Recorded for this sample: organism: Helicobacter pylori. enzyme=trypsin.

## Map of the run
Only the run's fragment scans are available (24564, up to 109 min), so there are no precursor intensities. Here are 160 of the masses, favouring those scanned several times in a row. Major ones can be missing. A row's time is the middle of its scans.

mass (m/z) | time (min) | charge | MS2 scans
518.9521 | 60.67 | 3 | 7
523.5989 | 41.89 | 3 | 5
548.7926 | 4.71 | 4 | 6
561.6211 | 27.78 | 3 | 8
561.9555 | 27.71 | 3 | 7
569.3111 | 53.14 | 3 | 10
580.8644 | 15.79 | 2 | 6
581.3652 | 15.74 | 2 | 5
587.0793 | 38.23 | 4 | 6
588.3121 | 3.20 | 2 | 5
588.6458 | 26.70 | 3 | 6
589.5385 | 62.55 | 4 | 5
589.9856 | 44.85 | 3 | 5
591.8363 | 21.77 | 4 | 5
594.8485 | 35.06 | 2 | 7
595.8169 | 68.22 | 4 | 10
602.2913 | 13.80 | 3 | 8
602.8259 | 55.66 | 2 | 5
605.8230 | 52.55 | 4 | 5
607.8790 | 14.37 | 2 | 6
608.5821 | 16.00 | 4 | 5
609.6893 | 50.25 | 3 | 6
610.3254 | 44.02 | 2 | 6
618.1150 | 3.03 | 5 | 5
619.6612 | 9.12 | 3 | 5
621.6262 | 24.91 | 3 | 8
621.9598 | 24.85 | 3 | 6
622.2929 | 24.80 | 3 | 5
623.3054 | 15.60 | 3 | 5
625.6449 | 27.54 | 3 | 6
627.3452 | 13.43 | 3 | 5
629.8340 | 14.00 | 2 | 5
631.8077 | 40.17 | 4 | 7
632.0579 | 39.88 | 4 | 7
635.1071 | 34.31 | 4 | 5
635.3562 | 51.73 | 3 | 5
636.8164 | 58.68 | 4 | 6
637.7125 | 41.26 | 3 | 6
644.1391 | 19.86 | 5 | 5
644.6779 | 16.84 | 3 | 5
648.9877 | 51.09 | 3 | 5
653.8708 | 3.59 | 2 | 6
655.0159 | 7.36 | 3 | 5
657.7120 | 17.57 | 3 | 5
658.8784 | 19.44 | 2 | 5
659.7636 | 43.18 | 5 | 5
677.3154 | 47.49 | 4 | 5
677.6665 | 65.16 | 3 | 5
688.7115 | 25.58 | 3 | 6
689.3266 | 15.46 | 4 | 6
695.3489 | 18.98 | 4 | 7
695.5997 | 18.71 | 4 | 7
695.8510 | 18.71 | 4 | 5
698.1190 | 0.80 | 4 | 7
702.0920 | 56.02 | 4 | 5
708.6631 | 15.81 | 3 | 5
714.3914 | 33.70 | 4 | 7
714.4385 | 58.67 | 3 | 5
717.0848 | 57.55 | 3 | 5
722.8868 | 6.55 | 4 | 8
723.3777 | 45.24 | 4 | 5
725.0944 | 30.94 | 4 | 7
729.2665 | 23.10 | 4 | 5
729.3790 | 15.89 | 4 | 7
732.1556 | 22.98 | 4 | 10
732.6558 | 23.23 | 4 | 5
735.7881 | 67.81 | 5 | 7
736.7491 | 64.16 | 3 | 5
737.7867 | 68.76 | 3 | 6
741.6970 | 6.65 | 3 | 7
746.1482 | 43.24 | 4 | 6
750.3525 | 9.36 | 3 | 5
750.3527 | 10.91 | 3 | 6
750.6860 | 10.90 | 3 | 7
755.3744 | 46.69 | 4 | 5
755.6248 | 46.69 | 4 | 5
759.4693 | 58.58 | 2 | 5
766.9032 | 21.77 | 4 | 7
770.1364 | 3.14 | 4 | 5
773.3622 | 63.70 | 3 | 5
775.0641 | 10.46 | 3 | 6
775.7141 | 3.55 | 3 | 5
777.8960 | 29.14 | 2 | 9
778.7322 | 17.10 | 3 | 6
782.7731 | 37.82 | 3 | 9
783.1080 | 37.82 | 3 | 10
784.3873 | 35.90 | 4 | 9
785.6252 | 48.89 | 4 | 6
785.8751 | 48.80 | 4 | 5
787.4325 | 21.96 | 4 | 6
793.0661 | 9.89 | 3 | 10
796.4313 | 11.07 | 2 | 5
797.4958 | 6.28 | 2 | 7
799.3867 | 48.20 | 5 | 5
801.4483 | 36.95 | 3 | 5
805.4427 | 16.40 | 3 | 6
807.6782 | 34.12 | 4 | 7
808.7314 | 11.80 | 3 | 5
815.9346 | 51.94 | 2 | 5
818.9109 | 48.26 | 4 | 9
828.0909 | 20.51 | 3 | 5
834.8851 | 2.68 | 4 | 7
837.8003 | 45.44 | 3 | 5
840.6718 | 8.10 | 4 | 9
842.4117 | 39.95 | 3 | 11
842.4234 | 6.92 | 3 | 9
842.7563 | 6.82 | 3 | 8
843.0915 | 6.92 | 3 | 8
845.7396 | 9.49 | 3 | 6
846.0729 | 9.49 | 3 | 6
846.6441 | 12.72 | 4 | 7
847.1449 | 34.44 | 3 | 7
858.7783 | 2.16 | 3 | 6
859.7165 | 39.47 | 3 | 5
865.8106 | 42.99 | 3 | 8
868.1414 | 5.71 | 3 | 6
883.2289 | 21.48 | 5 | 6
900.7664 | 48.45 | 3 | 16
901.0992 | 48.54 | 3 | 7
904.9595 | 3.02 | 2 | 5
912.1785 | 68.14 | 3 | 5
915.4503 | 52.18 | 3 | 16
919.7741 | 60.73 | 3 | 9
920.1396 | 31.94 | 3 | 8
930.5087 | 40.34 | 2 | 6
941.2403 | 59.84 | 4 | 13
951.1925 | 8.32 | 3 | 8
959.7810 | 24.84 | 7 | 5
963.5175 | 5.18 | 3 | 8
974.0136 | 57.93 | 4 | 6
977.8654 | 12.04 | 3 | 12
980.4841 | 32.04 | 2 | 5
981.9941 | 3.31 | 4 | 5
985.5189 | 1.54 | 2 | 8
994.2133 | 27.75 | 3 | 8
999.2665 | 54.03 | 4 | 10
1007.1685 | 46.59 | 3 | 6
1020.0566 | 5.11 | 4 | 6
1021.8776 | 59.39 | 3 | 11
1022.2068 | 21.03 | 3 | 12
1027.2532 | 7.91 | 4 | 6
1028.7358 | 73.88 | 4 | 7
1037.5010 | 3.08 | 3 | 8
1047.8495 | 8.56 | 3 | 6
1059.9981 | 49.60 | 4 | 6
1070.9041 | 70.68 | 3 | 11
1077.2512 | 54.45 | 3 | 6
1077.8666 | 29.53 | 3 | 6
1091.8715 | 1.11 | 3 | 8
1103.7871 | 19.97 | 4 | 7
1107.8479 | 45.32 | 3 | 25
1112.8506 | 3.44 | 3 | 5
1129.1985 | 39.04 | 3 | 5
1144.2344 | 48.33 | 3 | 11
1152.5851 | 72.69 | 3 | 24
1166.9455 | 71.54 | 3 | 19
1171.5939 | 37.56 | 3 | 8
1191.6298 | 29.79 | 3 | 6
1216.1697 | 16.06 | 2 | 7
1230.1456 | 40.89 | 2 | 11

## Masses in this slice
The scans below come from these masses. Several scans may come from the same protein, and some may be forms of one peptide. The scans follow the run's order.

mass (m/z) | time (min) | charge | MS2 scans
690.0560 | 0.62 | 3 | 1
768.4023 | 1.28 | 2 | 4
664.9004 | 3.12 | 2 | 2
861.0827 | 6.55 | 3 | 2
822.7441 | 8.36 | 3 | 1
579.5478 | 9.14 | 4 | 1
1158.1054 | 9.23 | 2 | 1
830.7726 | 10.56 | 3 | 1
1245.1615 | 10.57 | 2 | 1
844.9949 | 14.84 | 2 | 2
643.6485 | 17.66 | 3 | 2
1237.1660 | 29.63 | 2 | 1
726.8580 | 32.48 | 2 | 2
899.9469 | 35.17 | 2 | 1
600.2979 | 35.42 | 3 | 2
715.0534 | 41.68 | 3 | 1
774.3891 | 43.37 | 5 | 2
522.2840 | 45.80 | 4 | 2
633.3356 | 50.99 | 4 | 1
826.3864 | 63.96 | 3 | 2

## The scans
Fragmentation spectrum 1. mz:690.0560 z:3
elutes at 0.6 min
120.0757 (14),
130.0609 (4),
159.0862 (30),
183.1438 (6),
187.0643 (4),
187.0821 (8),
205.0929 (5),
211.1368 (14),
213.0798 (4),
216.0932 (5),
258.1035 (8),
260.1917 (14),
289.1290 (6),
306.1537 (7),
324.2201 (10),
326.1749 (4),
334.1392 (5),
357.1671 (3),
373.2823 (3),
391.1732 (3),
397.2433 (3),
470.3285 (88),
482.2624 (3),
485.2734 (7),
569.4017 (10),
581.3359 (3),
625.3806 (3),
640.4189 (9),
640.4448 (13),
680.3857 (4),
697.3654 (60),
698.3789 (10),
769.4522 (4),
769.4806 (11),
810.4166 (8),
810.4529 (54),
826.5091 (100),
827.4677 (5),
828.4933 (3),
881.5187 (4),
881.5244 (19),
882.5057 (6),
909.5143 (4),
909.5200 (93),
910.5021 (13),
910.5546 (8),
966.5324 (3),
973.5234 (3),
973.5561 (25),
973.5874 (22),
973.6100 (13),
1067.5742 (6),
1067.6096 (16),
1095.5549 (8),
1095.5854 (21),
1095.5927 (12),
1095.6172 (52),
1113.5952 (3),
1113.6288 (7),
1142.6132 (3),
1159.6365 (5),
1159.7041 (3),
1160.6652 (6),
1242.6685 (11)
Candidates, best first: {"SQLRPDIVWFGEAVPLLK": "firm"}
From: NAD-dependent protein deacylase (cobB, O25849)
Fragment assignments: y2 at 260.19, y3 at 373.28, y4 at 470.33, y5 at 569.40, y6 at 640.44, y7 at 769.48, y8 at 826.51, y9 at 973.56, y10 at 1159.64, b4 at 485.27, b6 at 697.37, b7 at 810.45, b8 at 909.51, b9 at 1095.59, b10 at 1242.67, y10-NH3 at 1142.61, a8 at 881.52, int. FGE at 334.14, int. WFG at 391.17

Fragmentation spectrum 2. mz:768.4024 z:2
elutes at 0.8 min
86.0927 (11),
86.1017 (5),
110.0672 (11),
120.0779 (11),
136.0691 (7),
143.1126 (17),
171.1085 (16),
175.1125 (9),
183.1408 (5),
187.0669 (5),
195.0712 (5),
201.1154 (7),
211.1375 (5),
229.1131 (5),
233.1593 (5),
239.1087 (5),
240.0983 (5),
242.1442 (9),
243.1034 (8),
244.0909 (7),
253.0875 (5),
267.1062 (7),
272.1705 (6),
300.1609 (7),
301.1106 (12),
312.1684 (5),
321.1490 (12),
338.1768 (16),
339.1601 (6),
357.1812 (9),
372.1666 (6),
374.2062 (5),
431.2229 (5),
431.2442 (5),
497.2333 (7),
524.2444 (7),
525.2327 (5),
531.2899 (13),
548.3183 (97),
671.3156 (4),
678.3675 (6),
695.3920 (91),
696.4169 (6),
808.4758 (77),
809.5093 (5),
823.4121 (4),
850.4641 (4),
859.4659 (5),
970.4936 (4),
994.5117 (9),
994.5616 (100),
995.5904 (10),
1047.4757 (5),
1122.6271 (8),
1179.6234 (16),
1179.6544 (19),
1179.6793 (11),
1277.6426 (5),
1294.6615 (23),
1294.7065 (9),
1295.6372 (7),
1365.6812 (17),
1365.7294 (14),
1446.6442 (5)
Candidates, best first: {"GIADGQWLFPIYR": "firm"}
From: Outer membrane beta-barrel protein HofC (EC574_07940, A0A438TN65)
Fragment assignments: y2 at 338.18, y4 at 548.32, y5 at 695.39, y6 at 808.48, y7 at 994.56, y8 at 1122.63, y9 at 1179.62, y10 at 1294.66, y11 at 1365.68, b4 at 357.18, y4-NH3 at 531.29, y5-NH3 at 678.37, y10-NH3 at 1277.64, b4-H2O at 339.16, b6-H2O at 524.24, b6-NH3 at 525.23, b8-H2O at 823.41, b9-H2O at 970.49, int. GQW at 372.17, int. PIY at 374.21, imm(F) at 120.08

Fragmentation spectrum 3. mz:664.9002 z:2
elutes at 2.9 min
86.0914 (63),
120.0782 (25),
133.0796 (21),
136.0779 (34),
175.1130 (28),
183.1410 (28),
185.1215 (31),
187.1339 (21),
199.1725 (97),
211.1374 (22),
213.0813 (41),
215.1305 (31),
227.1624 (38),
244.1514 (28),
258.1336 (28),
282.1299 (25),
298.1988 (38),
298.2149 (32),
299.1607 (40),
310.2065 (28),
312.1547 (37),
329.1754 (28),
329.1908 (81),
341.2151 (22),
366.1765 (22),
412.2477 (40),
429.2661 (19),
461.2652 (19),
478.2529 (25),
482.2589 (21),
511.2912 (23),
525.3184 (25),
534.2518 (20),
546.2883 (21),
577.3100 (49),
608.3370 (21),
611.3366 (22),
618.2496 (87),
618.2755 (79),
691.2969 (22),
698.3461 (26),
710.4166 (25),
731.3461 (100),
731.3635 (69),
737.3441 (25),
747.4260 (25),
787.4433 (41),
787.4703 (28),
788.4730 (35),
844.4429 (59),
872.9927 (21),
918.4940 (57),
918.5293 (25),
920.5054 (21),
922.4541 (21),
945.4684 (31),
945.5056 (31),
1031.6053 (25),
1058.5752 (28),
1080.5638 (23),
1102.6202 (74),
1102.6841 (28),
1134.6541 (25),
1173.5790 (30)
Candidates, best first: {"LLALMPLVFSPK": "speculative"}
From: Uncharacterized protein (C2R72_05775, A0A0K9MRZ9), if the peptide is right
Fragment assignments: y7 at 787.47, y8 at 918.53, y9 at 1031.61, y10 at 1102.62, b3 at 298.21, imm(F) at 120.08

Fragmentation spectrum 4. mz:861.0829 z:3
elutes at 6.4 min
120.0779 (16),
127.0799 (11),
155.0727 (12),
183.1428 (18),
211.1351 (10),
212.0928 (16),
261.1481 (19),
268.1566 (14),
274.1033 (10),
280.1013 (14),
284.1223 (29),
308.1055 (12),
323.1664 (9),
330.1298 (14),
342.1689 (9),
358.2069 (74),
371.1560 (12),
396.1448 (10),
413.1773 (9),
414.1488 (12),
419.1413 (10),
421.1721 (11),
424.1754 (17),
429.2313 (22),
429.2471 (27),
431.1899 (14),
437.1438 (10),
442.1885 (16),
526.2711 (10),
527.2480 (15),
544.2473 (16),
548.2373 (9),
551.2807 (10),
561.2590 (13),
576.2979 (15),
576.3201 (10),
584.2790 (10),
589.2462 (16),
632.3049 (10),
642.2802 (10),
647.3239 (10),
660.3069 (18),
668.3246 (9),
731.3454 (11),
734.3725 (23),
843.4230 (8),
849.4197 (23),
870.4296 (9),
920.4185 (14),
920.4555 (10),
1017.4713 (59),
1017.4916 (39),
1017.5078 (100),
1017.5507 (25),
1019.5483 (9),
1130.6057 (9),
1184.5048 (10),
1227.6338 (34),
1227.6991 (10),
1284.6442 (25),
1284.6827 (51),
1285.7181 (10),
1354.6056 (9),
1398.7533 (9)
Candidates, best first: {"SNQTLGFEC(cam)FLGPLPADSAFAPNK": "firm"}
From: 4-hydroxythreonine-4-phosphate dehydrogenase (pdxA, A0A7K1NZT4)
Fragment assignments: y3 at 358.21, y4 at 429.25, y5 at 576.32, y7 at 734.37, y8 at 849.42, y9 at 920.46, y10 at 1017.51, y11 at 1130.61, y12 at 1227.63, y13 at 1284.64, b4 at 431.19, b10 at 1184.50, b12 at 1354.61, b4-H2O at 413.18, b5-H2O at 526.27, b5-NH3 at 527.25, b6-NH3 at 584.28, b7-NH3 at 731.35, int. ADS at 274.10, int. PADS at 371.16, int. DSAF at 421.17, imm(F) at 120.08

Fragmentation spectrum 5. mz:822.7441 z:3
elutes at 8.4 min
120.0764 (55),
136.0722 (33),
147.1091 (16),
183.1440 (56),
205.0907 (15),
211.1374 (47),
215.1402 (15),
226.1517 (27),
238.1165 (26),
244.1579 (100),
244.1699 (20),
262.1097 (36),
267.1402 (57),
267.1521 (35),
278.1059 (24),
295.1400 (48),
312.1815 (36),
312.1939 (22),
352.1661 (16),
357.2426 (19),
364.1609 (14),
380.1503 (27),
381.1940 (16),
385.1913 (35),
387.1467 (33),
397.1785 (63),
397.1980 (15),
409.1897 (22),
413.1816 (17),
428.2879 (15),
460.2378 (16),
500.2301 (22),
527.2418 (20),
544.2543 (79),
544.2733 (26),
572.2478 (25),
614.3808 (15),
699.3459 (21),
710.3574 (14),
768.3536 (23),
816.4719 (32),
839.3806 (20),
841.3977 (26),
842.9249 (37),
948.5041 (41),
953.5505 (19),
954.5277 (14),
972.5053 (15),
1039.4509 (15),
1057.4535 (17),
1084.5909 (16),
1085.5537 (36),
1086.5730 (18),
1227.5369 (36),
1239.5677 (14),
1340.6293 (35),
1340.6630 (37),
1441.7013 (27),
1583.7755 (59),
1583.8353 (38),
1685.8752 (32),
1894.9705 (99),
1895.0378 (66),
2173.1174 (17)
Candidates, best first: {"FFGGYPITPSSDIMHAMSVALPK": "firm"}
From: 2-oxoglutarate synthase subunit alpha (F7218_05775, A0A7K1P0Y5)
Fragment assignments: y2 at 244.17, y3 at 357.24, y4 at 428.29, y6 at 614.38, y8 at 816.47, y15 at 1583.78, y16^2 at 842.92, y18 at 1894.97, b2 at 295.14, b3 at 352.17, b4 at 409.19, b5 at 572.25, a2 at 267.15, a4 at 381.19, a5 at 544.25, int. PIT at 312.19

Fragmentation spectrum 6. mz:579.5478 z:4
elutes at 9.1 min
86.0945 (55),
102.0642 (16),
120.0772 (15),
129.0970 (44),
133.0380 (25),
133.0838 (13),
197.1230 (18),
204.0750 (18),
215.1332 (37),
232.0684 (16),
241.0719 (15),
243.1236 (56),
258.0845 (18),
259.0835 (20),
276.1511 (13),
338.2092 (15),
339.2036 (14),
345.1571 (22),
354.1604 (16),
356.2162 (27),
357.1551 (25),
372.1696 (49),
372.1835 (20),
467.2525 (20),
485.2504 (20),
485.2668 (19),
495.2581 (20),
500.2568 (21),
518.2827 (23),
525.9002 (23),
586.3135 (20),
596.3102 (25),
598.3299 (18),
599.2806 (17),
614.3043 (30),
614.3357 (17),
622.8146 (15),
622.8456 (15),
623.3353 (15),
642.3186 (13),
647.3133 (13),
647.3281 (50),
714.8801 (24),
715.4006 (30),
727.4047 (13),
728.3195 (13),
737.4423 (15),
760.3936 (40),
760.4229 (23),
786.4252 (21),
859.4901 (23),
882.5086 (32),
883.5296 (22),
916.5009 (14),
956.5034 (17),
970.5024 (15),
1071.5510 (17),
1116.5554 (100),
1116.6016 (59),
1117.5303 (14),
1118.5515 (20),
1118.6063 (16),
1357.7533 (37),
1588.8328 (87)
Candidates, best first: {"EILEELC(cam)ALKPC(cam)VLEEIEK": "tentative", "EILEELC(cam)ALKPC(cam)VLEELEK": "tentative"}
From: 3-deoxy-manno-octulosonate cytidylyltransferase (kdsB, O25016)
Fragment assignments, taking the likeliest candidate: y2 at 276.15, y4 at 518.28, y5 at 647.33, y6 at 760.42, y7 at 859.49, y9 at 1116.56, y10^2 at 622.85, y11 at 1357.75, y12^2 at 714.88, y13 at 1588.83, b3 at 356.22, b4 at 485.27, b5 at 614.30, b6 at 727.40, b9 at 1071.55, b3-H2O at 338.21, b4-H2O at 467.25, a5 at 586.31, imm(L/I) at 86.09

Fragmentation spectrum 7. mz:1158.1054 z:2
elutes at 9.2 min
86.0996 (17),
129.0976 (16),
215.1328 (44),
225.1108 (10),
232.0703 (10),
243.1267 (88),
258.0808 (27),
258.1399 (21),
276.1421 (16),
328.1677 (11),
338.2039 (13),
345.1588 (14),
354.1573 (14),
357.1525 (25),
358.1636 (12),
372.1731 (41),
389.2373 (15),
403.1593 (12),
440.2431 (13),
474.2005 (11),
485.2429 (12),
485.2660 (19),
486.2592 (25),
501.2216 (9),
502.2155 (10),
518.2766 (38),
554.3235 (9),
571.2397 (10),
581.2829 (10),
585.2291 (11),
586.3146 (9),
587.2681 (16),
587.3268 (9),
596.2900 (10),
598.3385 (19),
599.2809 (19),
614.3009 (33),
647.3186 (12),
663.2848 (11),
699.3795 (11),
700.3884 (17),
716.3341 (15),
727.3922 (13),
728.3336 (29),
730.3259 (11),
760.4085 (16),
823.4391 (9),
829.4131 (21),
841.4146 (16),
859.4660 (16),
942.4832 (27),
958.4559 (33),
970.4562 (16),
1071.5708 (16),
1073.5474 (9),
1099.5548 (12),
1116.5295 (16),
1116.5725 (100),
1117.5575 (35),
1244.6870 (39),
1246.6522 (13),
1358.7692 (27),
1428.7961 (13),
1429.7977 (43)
Candidates, best first: {"EILEELC(cam)ALKPC(cam)VLEEIEK": "tentative", "EILEELC(cam)ALKPC(cam)VLEELEK": "tentative"}
From: 3-deoxy-manno-octulosonate cytidylyltransferase (kdsB, O25016)
Fragment assignments, taking the likeliest candidate: y3 at 389.24, y4 at 518.28, y5 at 647.32, y6 at 760.41, y7 at 859.47, y9 at 1116.57, y12 at 1428.80, b4 at 485.27, b5 at 614.30, b6 at 727.39, b8 at 958.46, y2-H2O at 258.14, y9-NH3 at 1099.55, b3-H2O at 338.20, b5-H2O at 596.29, int. LC(cam)A at 345.16, int. ELC(cam)A at 474.20, int. EEIE at 501.22

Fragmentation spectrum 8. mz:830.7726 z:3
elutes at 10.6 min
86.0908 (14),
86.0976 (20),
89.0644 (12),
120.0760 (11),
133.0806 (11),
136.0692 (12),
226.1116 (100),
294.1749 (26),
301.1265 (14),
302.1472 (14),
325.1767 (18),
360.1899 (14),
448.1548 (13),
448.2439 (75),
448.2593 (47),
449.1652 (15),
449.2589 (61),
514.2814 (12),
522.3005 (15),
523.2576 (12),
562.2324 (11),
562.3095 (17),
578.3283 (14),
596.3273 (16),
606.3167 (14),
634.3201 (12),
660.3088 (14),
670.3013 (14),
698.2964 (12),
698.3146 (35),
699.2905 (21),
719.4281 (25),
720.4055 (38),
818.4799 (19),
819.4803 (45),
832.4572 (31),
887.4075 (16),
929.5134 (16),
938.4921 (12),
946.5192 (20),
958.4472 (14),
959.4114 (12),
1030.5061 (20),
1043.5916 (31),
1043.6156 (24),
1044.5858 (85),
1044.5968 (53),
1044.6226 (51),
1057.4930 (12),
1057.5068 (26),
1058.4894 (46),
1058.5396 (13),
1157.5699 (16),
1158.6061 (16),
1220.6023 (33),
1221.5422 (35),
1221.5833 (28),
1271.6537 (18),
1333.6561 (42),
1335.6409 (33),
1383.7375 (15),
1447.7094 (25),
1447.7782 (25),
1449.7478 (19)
Candidates, best first: {"NWM(ox)IHPYVYLIPEVGTLPGFK": "fair", "NWM(ox)IHPYVYLIPQVGTLPGFK at M+1": "speculative"}
From: a variant or close relative of Outer membrane beta-barrel protein HofC (EC574_07940, A0A438TN65), if the peptide is right
Fragment assignments, taking the likeliest candidate: y4 at 448.26, y7 at 719.43, y8 at 818.48, y10 at 1044.59, b2 at 301.13, b5 at 698.31, b7 at 958.45, b8 at 1057.49, b10 at 1333.66, y9-H2O at 929.51, y10-NH3^2 at 514.28, imm(L/I) at 86.10

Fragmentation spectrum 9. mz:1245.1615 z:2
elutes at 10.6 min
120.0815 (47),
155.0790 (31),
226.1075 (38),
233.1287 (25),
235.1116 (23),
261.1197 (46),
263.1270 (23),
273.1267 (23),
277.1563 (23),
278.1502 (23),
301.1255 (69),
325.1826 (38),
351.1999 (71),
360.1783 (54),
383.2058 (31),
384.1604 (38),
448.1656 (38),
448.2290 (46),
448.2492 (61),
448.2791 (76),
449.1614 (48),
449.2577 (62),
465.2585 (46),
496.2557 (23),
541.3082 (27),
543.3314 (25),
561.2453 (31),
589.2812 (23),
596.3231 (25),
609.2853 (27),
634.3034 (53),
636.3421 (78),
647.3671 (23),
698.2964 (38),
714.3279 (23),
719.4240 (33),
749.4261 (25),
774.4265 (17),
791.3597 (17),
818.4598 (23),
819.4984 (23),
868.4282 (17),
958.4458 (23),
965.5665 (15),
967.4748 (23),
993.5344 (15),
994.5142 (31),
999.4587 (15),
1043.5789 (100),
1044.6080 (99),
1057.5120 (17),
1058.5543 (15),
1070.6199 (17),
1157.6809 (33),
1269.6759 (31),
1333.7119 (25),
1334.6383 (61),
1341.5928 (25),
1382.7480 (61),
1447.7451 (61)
Candidates, best first: {"NWM(ox)IHPYVYLIPQVGTLPGFK": "good"}
From: a variant or close relative of Outer membrane beta-barrel protein HofC (EC574_07940, A0A438TN65)
Fragment assignments: y3 at 351.20, y4 at 448.25, y8 at 818.46, y10 at 1043.58, b2 at 301.13, b3 at 448.17, b4 at 561.25, b5 at 698.30, b8 at 1057.51, y2-NH3 at 277.16, b3-CH4SO at 384.16, b5-CH4SO at 634.30, int. PQV at 325.18, imm(F) at 120.08

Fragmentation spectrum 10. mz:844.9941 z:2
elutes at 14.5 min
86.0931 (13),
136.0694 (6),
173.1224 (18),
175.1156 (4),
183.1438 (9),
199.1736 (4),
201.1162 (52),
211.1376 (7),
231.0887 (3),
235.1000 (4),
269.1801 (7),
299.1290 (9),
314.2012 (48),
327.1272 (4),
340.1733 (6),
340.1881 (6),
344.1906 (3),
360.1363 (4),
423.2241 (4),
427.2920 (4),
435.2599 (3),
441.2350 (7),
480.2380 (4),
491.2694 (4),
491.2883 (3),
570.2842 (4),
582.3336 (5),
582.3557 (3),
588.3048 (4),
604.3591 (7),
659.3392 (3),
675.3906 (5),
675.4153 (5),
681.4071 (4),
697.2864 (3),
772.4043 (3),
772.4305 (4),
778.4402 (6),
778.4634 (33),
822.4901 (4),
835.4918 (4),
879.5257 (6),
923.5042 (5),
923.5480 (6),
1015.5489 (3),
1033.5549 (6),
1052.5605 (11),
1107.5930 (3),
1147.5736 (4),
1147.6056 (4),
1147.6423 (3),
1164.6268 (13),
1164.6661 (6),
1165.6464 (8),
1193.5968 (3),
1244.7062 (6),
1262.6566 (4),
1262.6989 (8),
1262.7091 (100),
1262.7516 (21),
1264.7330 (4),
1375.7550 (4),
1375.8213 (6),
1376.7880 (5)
Candidates, best first: unidentified

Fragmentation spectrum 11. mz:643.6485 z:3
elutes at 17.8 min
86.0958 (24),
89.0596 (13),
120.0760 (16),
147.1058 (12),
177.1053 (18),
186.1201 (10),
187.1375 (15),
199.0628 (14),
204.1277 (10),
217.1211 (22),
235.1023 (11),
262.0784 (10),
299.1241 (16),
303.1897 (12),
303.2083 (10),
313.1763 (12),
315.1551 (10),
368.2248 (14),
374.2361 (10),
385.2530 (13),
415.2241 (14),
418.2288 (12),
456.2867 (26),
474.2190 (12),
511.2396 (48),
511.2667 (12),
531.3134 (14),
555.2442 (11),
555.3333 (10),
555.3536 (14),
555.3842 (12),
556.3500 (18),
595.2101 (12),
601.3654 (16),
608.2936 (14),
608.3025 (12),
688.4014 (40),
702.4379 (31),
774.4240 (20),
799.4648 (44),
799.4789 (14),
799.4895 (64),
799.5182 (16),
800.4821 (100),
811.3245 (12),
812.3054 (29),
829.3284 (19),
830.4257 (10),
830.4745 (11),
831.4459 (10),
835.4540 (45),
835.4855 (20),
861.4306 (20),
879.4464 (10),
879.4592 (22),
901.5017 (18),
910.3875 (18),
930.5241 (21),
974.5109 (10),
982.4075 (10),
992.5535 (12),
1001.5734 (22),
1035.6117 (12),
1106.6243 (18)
Candidates, best first: {"NM(ox)GEFFSVAMPFVAPLR": "firm"}
From: a variant or close relative of Polyamine aminopropyltransferase (speE, O25503)
Fragment assignments: y3 at 385.25, y4 at 456.29, y5 at 555.35, y6 at 702.44, y7 at 799.48, y8 at 930.52, y9 at 1001.57, b5 at 595.21, b7 at 829.33, y3-NH3 at 368.22, b7-NH3 at 812.31, b8-H2O at 910.39, b9-NH3 at 982.41, imm(L/I) at 86.10

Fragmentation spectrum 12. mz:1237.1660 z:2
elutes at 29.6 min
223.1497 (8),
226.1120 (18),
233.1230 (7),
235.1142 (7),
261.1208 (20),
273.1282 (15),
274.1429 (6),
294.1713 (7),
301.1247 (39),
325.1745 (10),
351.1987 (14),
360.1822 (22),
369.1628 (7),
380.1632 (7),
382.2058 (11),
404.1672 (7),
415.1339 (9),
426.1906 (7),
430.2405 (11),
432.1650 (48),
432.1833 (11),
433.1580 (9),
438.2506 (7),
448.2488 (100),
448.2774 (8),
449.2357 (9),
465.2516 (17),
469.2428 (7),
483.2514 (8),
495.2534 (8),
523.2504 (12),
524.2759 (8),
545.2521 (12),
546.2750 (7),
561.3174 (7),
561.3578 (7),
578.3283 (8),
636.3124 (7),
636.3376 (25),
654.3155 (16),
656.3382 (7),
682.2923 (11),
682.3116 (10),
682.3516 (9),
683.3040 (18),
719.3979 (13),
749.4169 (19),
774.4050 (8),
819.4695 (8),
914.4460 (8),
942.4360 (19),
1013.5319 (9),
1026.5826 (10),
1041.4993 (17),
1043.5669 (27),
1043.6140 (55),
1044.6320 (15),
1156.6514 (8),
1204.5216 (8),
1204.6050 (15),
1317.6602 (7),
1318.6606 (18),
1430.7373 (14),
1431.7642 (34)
Compared with scan 9, the neutral mass is about 15.99 Da lighter. The peaks in common include scan 9's b2, y3 and y4. Moved by the same mass: that scan's b3 to 432.17, b4 to 545.25, b5 to 682.31, b8 to 1041.50.
Candidates, best first: {"NWMIHPYVYLIPQVGTLPGFK": "firm"}
From: a variant or close relative of Outer membrane beta-barrel protein HofC (EC574_07940, A0A438TN65)
Fragment assignments: y3 at 351.20, y4 at 448.25, y7 at 719.40, y11 at 1156.65, b2 at 301.12, b3 at 432.17, b4 at 545.25, b5 at 682.31, b7 at 942.44, b8 at 1041.50, b10 at 1317.66, b11 at 1430.74, b17^2 at 1013.53, y4-H2O at 430.24, a3 at 404.17, a5 at 654.32, int. PQVG at 382.21, int. PQVGT at 483.25, int. PYVY at 523.25, int. PYVYL at 636.34, int. PYVYLI at 749.42

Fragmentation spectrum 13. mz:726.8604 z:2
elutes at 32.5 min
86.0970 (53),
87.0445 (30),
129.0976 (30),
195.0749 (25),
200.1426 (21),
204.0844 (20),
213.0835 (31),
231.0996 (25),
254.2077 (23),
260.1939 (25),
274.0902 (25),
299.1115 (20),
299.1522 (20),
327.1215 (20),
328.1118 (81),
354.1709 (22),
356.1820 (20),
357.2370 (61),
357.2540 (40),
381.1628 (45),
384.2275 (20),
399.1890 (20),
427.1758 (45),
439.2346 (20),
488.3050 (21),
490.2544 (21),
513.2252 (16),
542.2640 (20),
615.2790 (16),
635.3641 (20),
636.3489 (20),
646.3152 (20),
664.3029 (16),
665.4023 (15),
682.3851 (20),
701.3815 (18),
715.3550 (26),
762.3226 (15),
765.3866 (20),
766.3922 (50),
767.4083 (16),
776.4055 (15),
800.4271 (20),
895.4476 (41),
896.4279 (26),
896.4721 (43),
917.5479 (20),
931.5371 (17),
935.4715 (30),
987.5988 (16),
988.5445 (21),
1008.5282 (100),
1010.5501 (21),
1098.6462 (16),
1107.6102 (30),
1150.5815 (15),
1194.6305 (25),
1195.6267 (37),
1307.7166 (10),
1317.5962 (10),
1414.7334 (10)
Candidates, best first: {"EESVLEMFMPIK": "firm"}
From: a variant or close relative of DUF814 domain-containing protein (C2842_07235, A0AAC8N2F3)
Fragment assignments: y2 at 260.19, y3 at 357.25, y5 at 635.36, y6 at 766.39, y7 at 895.45, y8 at 1008.53, y9 at 1107.61, y10 at 1194.63, b3-H2O at 328.11, b4-H2O at 427.18, a2 at 231.10, imm(L/I) at 86.10

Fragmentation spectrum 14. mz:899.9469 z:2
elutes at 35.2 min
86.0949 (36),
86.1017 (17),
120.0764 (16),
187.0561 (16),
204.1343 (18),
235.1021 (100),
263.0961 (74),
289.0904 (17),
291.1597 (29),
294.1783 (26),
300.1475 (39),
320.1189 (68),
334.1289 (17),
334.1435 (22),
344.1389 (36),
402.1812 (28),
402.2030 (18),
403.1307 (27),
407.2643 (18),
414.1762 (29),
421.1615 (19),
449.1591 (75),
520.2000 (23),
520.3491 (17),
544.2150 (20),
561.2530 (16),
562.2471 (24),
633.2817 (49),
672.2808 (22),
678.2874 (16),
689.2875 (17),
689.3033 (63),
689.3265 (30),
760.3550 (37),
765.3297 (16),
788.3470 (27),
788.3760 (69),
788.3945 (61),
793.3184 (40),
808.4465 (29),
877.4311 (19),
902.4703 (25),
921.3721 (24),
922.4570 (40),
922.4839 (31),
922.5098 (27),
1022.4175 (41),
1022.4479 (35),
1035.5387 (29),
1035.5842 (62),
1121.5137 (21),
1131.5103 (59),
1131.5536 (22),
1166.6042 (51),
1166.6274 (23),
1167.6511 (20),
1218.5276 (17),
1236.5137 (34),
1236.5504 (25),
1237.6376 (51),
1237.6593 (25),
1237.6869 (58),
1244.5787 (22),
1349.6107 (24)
Candidates, best first: {"DFGEIAMLNC(cam)QLLFK": "firm"}
From: a variant or close relative of Polyamine aminopropyltransferase (speE, O25503)
Fragment assignments: y2 at 294.18, y3 at 407.26, y4 at 520.35, y6 at 808.45, y7 at 922.48, y8 at 1035.58, y9 at 1166.60, y10 at 1237.64, b3 at 320.12, b4 at 449.16, b5 at 562.25, b6 at 633.28, int. C(cam)QL at 402.18, imm(L/I) at 86.09

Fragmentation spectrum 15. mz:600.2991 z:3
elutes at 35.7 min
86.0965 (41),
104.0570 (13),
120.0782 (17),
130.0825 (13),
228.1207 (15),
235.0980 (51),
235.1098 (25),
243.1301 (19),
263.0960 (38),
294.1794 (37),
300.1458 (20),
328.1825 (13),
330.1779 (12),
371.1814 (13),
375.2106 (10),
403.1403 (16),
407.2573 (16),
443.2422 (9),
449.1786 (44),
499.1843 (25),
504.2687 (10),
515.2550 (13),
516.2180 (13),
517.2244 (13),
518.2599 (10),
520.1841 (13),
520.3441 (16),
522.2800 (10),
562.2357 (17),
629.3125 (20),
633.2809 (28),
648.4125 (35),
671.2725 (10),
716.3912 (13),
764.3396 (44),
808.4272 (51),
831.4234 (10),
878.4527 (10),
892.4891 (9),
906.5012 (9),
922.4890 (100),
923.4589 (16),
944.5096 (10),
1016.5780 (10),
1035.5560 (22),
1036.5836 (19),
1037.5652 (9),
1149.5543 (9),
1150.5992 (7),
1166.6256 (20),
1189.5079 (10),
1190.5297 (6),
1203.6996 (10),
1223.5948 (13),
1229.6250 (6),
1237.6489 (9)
Same neutral mass as scan 14, in a different charge state and at about the same time. The peaks in common include that scan's b6, y2, y3, y4, y7, y9 and y10.
Candidates, best first: {"DFGEIAMLNC(cam)QLLFK": "firm"}
From: a variant or close relative of Polyamine aminopropyltransferase (speE, O25503)
Fragment assignments: y2 at 294.18, y3 at 407.26, y4 at 520.34, y5 at 648.41, y6 at 808.43, y7 at 922.49, y8 at 1035.56, y9 at 1166.63, y10 at 1237.65, b2 at 263.10, b6 at 633.28, b7 at 764.34, y9-NH3 at 1149.55, a2 at 235.11, int. EI at 243.13, int. NC(cam)Q at 403.14, int. LNC(cam)Q at 516.22, imm(L/I) at 86.10, imm(F) at 120.08

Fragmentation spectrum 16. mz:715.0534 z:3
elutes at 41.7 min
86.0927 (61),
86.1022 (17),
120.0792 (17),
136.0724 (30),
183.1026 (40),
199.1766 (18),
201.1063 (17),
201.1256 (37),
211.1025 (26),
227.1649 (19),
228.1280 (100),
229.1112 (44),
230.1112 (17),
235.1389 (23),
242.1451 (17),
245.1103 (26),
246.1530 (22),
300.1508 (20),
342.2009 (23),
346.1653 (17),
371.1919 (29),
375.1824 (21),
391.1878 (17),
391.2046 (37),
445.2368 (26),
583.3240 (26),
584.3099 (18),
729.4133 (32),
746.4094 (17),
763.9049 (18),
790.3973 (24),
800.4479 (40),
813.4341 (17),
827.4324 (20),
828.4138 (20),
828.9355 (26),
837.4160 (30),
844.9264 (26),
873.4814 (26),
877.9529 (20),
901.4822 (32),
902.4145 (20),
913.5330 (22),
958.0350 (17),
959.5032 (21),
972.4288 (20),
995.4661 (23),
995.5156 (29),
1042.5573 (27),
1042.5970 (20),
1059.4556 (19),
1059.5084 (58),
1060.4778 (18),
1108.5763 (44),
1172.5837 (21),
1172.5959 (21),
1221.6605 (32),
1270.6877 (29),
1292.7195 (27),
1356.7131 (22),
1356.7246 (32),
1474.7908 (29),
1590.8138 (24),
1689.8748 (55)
Candidates, best first: {"EVLIVDGFDLELAH(cam)QLFK": "fair"}
From: Polyamine aminopropyltransferase (speE, O25503), if the peptide is right
Fragment assignments: y5 at 729.41, y6 at 800.45, y7 at 913.53, y8 at 1042.56, y10 at 1270.69, y12 at 1474.79, y14^2 at 844.93, y15^2 at 901.48, y16^2 at 958.04, b3 at 342.20, b8 at 873.48, b14-H2O at 1590.81, a2 at 201.13, imm(F) at 120.08

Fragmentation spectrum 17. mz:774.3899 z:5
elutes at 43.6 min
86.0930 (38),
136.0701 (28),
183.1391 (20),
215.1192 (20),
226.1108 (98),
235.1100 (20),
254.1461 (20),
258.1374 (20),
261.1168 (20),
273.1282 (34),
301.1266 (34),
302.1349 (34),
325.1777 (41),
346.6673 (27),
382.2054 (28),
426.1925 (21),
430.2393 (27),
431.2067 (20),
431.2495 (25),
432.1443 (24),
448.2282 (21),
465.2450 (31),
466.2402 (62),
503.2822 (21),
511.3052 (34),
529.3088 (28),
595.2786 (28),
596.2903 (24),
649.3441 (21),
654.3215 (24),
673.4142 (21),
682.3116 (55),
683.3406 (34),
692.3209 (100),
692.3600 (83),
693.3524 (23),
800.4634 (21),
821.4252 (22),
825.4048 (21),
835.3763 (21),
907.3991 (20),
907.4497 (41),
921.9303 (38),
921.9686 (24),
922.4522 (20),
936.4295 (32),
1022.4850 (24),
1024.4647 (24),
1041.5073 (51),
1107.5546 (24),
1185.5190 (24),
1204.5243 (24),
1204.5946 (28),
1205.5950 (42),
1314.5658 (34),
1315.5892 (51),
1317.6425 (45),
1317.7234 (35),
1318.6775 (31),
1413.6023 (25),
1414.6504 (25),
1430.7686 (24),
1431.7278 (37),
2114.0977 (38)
Compared with scan 12, the neutral mass is about 1394.60 Da heavier. Shared peaks include that scan's b2, b5, b8 and b10.
Candidates, best first: {"NWMIHPYVYLIPQVGTLPGFKVEYDTNPEFSGR": "good"}
From: a variant or close relative of Outer membrane beta-barrel protein HofC (EC574_07940, A0A438TN65)
Fragment assignments: y4 at 466.24, y5 at 595.28, y6^2 at 346.67, y10 at 1185.52, y11 at 1314.57, y12 at 1413.60, y16^2 at 921.93, b2 at 301.13, b5 at 682.31, b8 at 1041.51, b10 at 1317.64, y4-H2O at 448.23, b8-NH3 at 1024.46, a5 at 654.32, int. PQVG at 382.21, int. WMI at 431.21, int. PGFKV at 529.31

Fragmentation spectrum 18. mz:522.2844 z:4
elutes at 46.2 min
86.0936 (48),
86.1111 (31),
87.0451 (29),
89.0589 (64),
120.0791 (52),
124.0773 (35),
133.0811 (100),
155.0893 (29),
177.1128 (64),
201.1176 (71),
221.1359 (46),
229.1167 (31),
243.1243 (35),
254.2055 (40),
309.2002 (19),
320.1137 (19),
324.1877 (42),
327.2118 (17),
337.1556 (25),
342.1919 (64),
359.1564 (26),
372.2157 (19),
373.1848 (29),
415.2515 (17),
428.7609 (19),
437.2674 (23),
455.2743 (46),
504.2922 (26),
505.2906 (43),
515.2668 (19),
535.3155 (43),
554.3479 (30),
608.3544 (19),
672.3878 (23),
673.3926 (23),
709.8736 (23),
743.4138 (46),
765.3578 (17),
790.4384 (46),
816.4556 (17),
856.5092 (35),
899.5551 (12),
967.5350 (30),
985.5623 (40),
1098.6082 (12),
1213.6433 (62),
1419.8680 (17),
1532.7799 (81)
Candidates, best first: {"EVLIVDGFDLELAHQLFK": "good"}
From: Polyamine aminopropyltransferase (speE, O25503)
Fragment assignments: y4 at 535.32, y5 at 672.39, y6 at 743.41, y6^2 at 372.22, y7 at 856.51, y7^2 at 428.76, y8 at 985.56, y10 at 1213.64, y13 at 1532.78, b2 at 229.12, b5 at 554.35, y8-H2O at 967.54, b3-H2O at 324.19, b4-H2O at 437.27, imm(L/I) at 86.09, imm(F) at 120.08

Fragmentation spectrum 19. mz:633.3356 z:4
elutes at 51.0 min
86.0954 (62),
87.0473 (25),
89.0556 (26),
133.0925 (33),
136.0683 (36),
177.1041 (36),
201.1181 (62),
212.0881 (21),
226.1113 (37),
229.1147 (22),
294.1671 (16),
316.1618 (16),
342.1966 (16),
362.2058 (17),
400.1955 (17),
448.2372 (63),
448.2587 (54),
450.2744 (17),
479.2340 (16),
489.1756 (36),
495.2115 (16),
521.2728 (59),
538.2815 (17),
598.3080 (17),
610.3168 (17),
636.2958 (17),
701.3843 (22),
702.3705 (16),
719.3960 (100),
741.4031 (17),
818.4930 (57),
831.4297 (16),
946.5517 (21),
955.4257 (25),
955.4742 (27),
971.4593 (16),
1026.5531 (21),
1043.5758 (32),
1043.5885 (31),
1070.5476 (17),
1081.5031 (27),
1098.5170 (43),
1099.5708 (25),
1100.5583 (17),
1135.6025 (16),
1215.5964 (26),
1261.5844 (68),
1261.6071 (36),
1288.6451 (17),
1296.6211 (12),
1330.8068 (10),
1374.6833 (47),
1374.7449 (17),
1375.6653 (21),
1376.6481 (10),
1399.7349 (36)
Candidates, best first: {"NWMIH(cam)PYVYLIPQVGTLPGFK": "speculative", "(cam)-NWMIHPYVYLIPQVGTLPGFK": "speculative", "NWM(cam)IHPYVYLIPQVGTLPGFK": "speculative"}
From: a variant or close relative of Outer membrane beta-barrel protein HofC (EC574_07940, A0A438TN65), if the peptide is right
Fragment assignments, taking the likeliest candidate: y4 at 448.26, y7 at 719.40, y8 at 818.49, y9 at 946.55, y10 at 1043.59, b8 at 1098.52, b9 at 1261.58, b10 at 1374.68, y7-H2O at 701.38, y7-NH3 at 702.37, y10-NH3 at 1026.55, b8-NH3 at 1081.50, imm(L/I) at 86.10

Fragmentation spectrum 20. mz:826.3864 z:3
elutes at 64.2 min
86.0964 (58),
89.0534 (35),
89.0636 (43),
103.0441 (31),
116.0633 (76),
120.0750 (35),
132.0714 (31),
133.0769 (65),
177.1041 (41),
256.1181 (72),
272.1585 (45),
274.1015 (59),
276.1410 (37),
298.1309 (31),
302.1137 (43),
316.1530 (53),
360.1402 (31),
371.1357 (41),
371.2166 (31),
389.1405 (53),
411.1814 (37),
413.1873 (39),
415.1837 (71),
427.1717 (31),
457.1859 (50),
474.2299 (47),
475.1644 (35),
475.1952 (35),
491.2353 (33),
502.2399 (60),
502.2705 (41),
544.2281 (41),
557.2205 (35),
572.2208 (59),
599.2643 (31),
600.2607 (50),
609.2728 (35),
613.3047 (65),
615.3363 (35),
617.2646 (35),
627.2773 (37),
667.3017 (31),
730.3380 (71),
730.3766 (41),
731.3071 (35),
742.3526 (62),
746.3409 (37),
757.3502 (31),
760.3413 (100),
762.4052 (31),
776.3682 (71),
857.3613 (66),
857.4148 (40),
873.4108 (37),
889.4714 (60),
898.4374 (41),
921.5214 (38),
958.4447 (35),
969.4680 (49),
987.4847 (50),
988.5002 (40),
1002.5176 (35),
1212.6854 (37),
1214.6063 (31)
Candidates, best first: no confident match

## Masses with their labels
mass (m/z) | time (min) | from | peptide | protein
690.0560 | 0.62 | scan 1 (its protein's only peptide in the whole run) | SQLRPDIVWFGEAVPLLK | cobB (rests on one peptide)
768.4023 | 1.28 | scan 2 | GIADGQWLFPIYR | Outer membrane beta-barrel protein HofC (A0A438TN65)
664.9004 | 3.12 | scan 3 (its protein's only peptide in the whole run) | LLALMPLVFSPK (only a guess) | Uncharacterized protein (A0A0K9MRZ9), if the peptide is right (rests on one peptide)
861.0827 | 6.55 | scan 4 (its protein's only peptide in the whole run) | SNQTLGFEC(cam)FLGPLPADSAFAPNK | pdxA (rests on one peptide)
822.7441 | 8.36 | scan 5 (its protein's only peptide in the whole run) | FFGGYPITPSSDIMHAMSVALPK | 2-oxoglutarate synthase subunit alpha (A0A7K1P0Y5) (rests on one peptide)
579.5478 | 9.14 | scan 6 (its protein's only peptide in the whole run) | EILEELC(cam)ALKPC(cam)VLEEIEK (I or L uncertain) | kdsB (rests on one peptide)
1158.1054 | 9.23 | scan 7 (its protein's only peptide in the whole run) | EILEELC(cam)ALKPC(cam)VLEEIEK (I or L uncertain) | kdsB (rests on one peptide)
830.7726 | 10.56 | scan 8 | NWM(ox)IHPYVYLIPEVGTLPGFK (uncertain) | a variant or close relative of Outer membrane beta-barrel protein HofC (A0A438TN65), if the peptide is right
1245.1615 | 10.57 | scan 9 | NWM(ox)IHPYVYLIPQVGTLPGFK | a variant or close relative of Outer membrane beta-barrel protein HofC (A0A438TN65)
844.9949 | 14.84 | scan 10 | unlabelled | -
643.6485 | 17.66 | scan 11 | NM(ox)GEFFSVAMPFVAPLR | a variant or close relative of speE
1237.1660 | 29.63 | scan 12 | NWMIHPYVYLIPQVGTLPGFK | a variant or close relative of Outer membrane beta-barrel protein HofC (A0A438TN65)
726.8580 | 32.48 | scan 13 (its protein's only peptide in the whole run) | EESVLEMFMPIK | a variant or close relative of DUF814 domain-containing protein (A0AAC8N2F3) (rests on one peptide)
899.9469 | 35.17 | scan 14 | DFGEIAMLNC(cam)QLLFK | a variant or close relative of speE
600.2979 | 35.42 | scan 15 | DFGEIAMLNC(cam)QLLFK | a variant or close relative of speE
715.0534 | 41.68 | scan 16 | EVLIVDGFDLELAH(cam)QLFK (uncertain) | speE, if the peptide is right
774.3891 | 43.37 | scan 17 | NWMIHPYVYLIPQVGTLPGFKVEYDTNPEFSGR | a variant or close relative of Outer membrane beta-barrel protein HofC (A0A438TN65)
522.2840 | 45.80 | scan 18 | EVLIVDGFDLELAHQLFK | speE
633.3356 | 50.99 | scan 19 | NWMIH(cam)PYVYLIPQVGTLPGFK (only a guess) | a variant or close relative of Outer membrane beta-barrel protein HofC (A0A438TN65), if the peptide is right
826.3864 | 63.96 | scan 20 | unlabelled | -

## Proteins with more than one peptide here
- Scans 2, 9, 12 and 17: 3 peptides of Outer membrane beta-barrel protein HofC (EC574_07940, A0A438TN65) or of its close relatives. Scans 8 and 19 may belong here too.
- Scans 11, 14, 15 and 18: 3 peptides of Polyamine aminopropyltransferase (speE, O25503) or of its close relatives. Scan 16 may belong here too.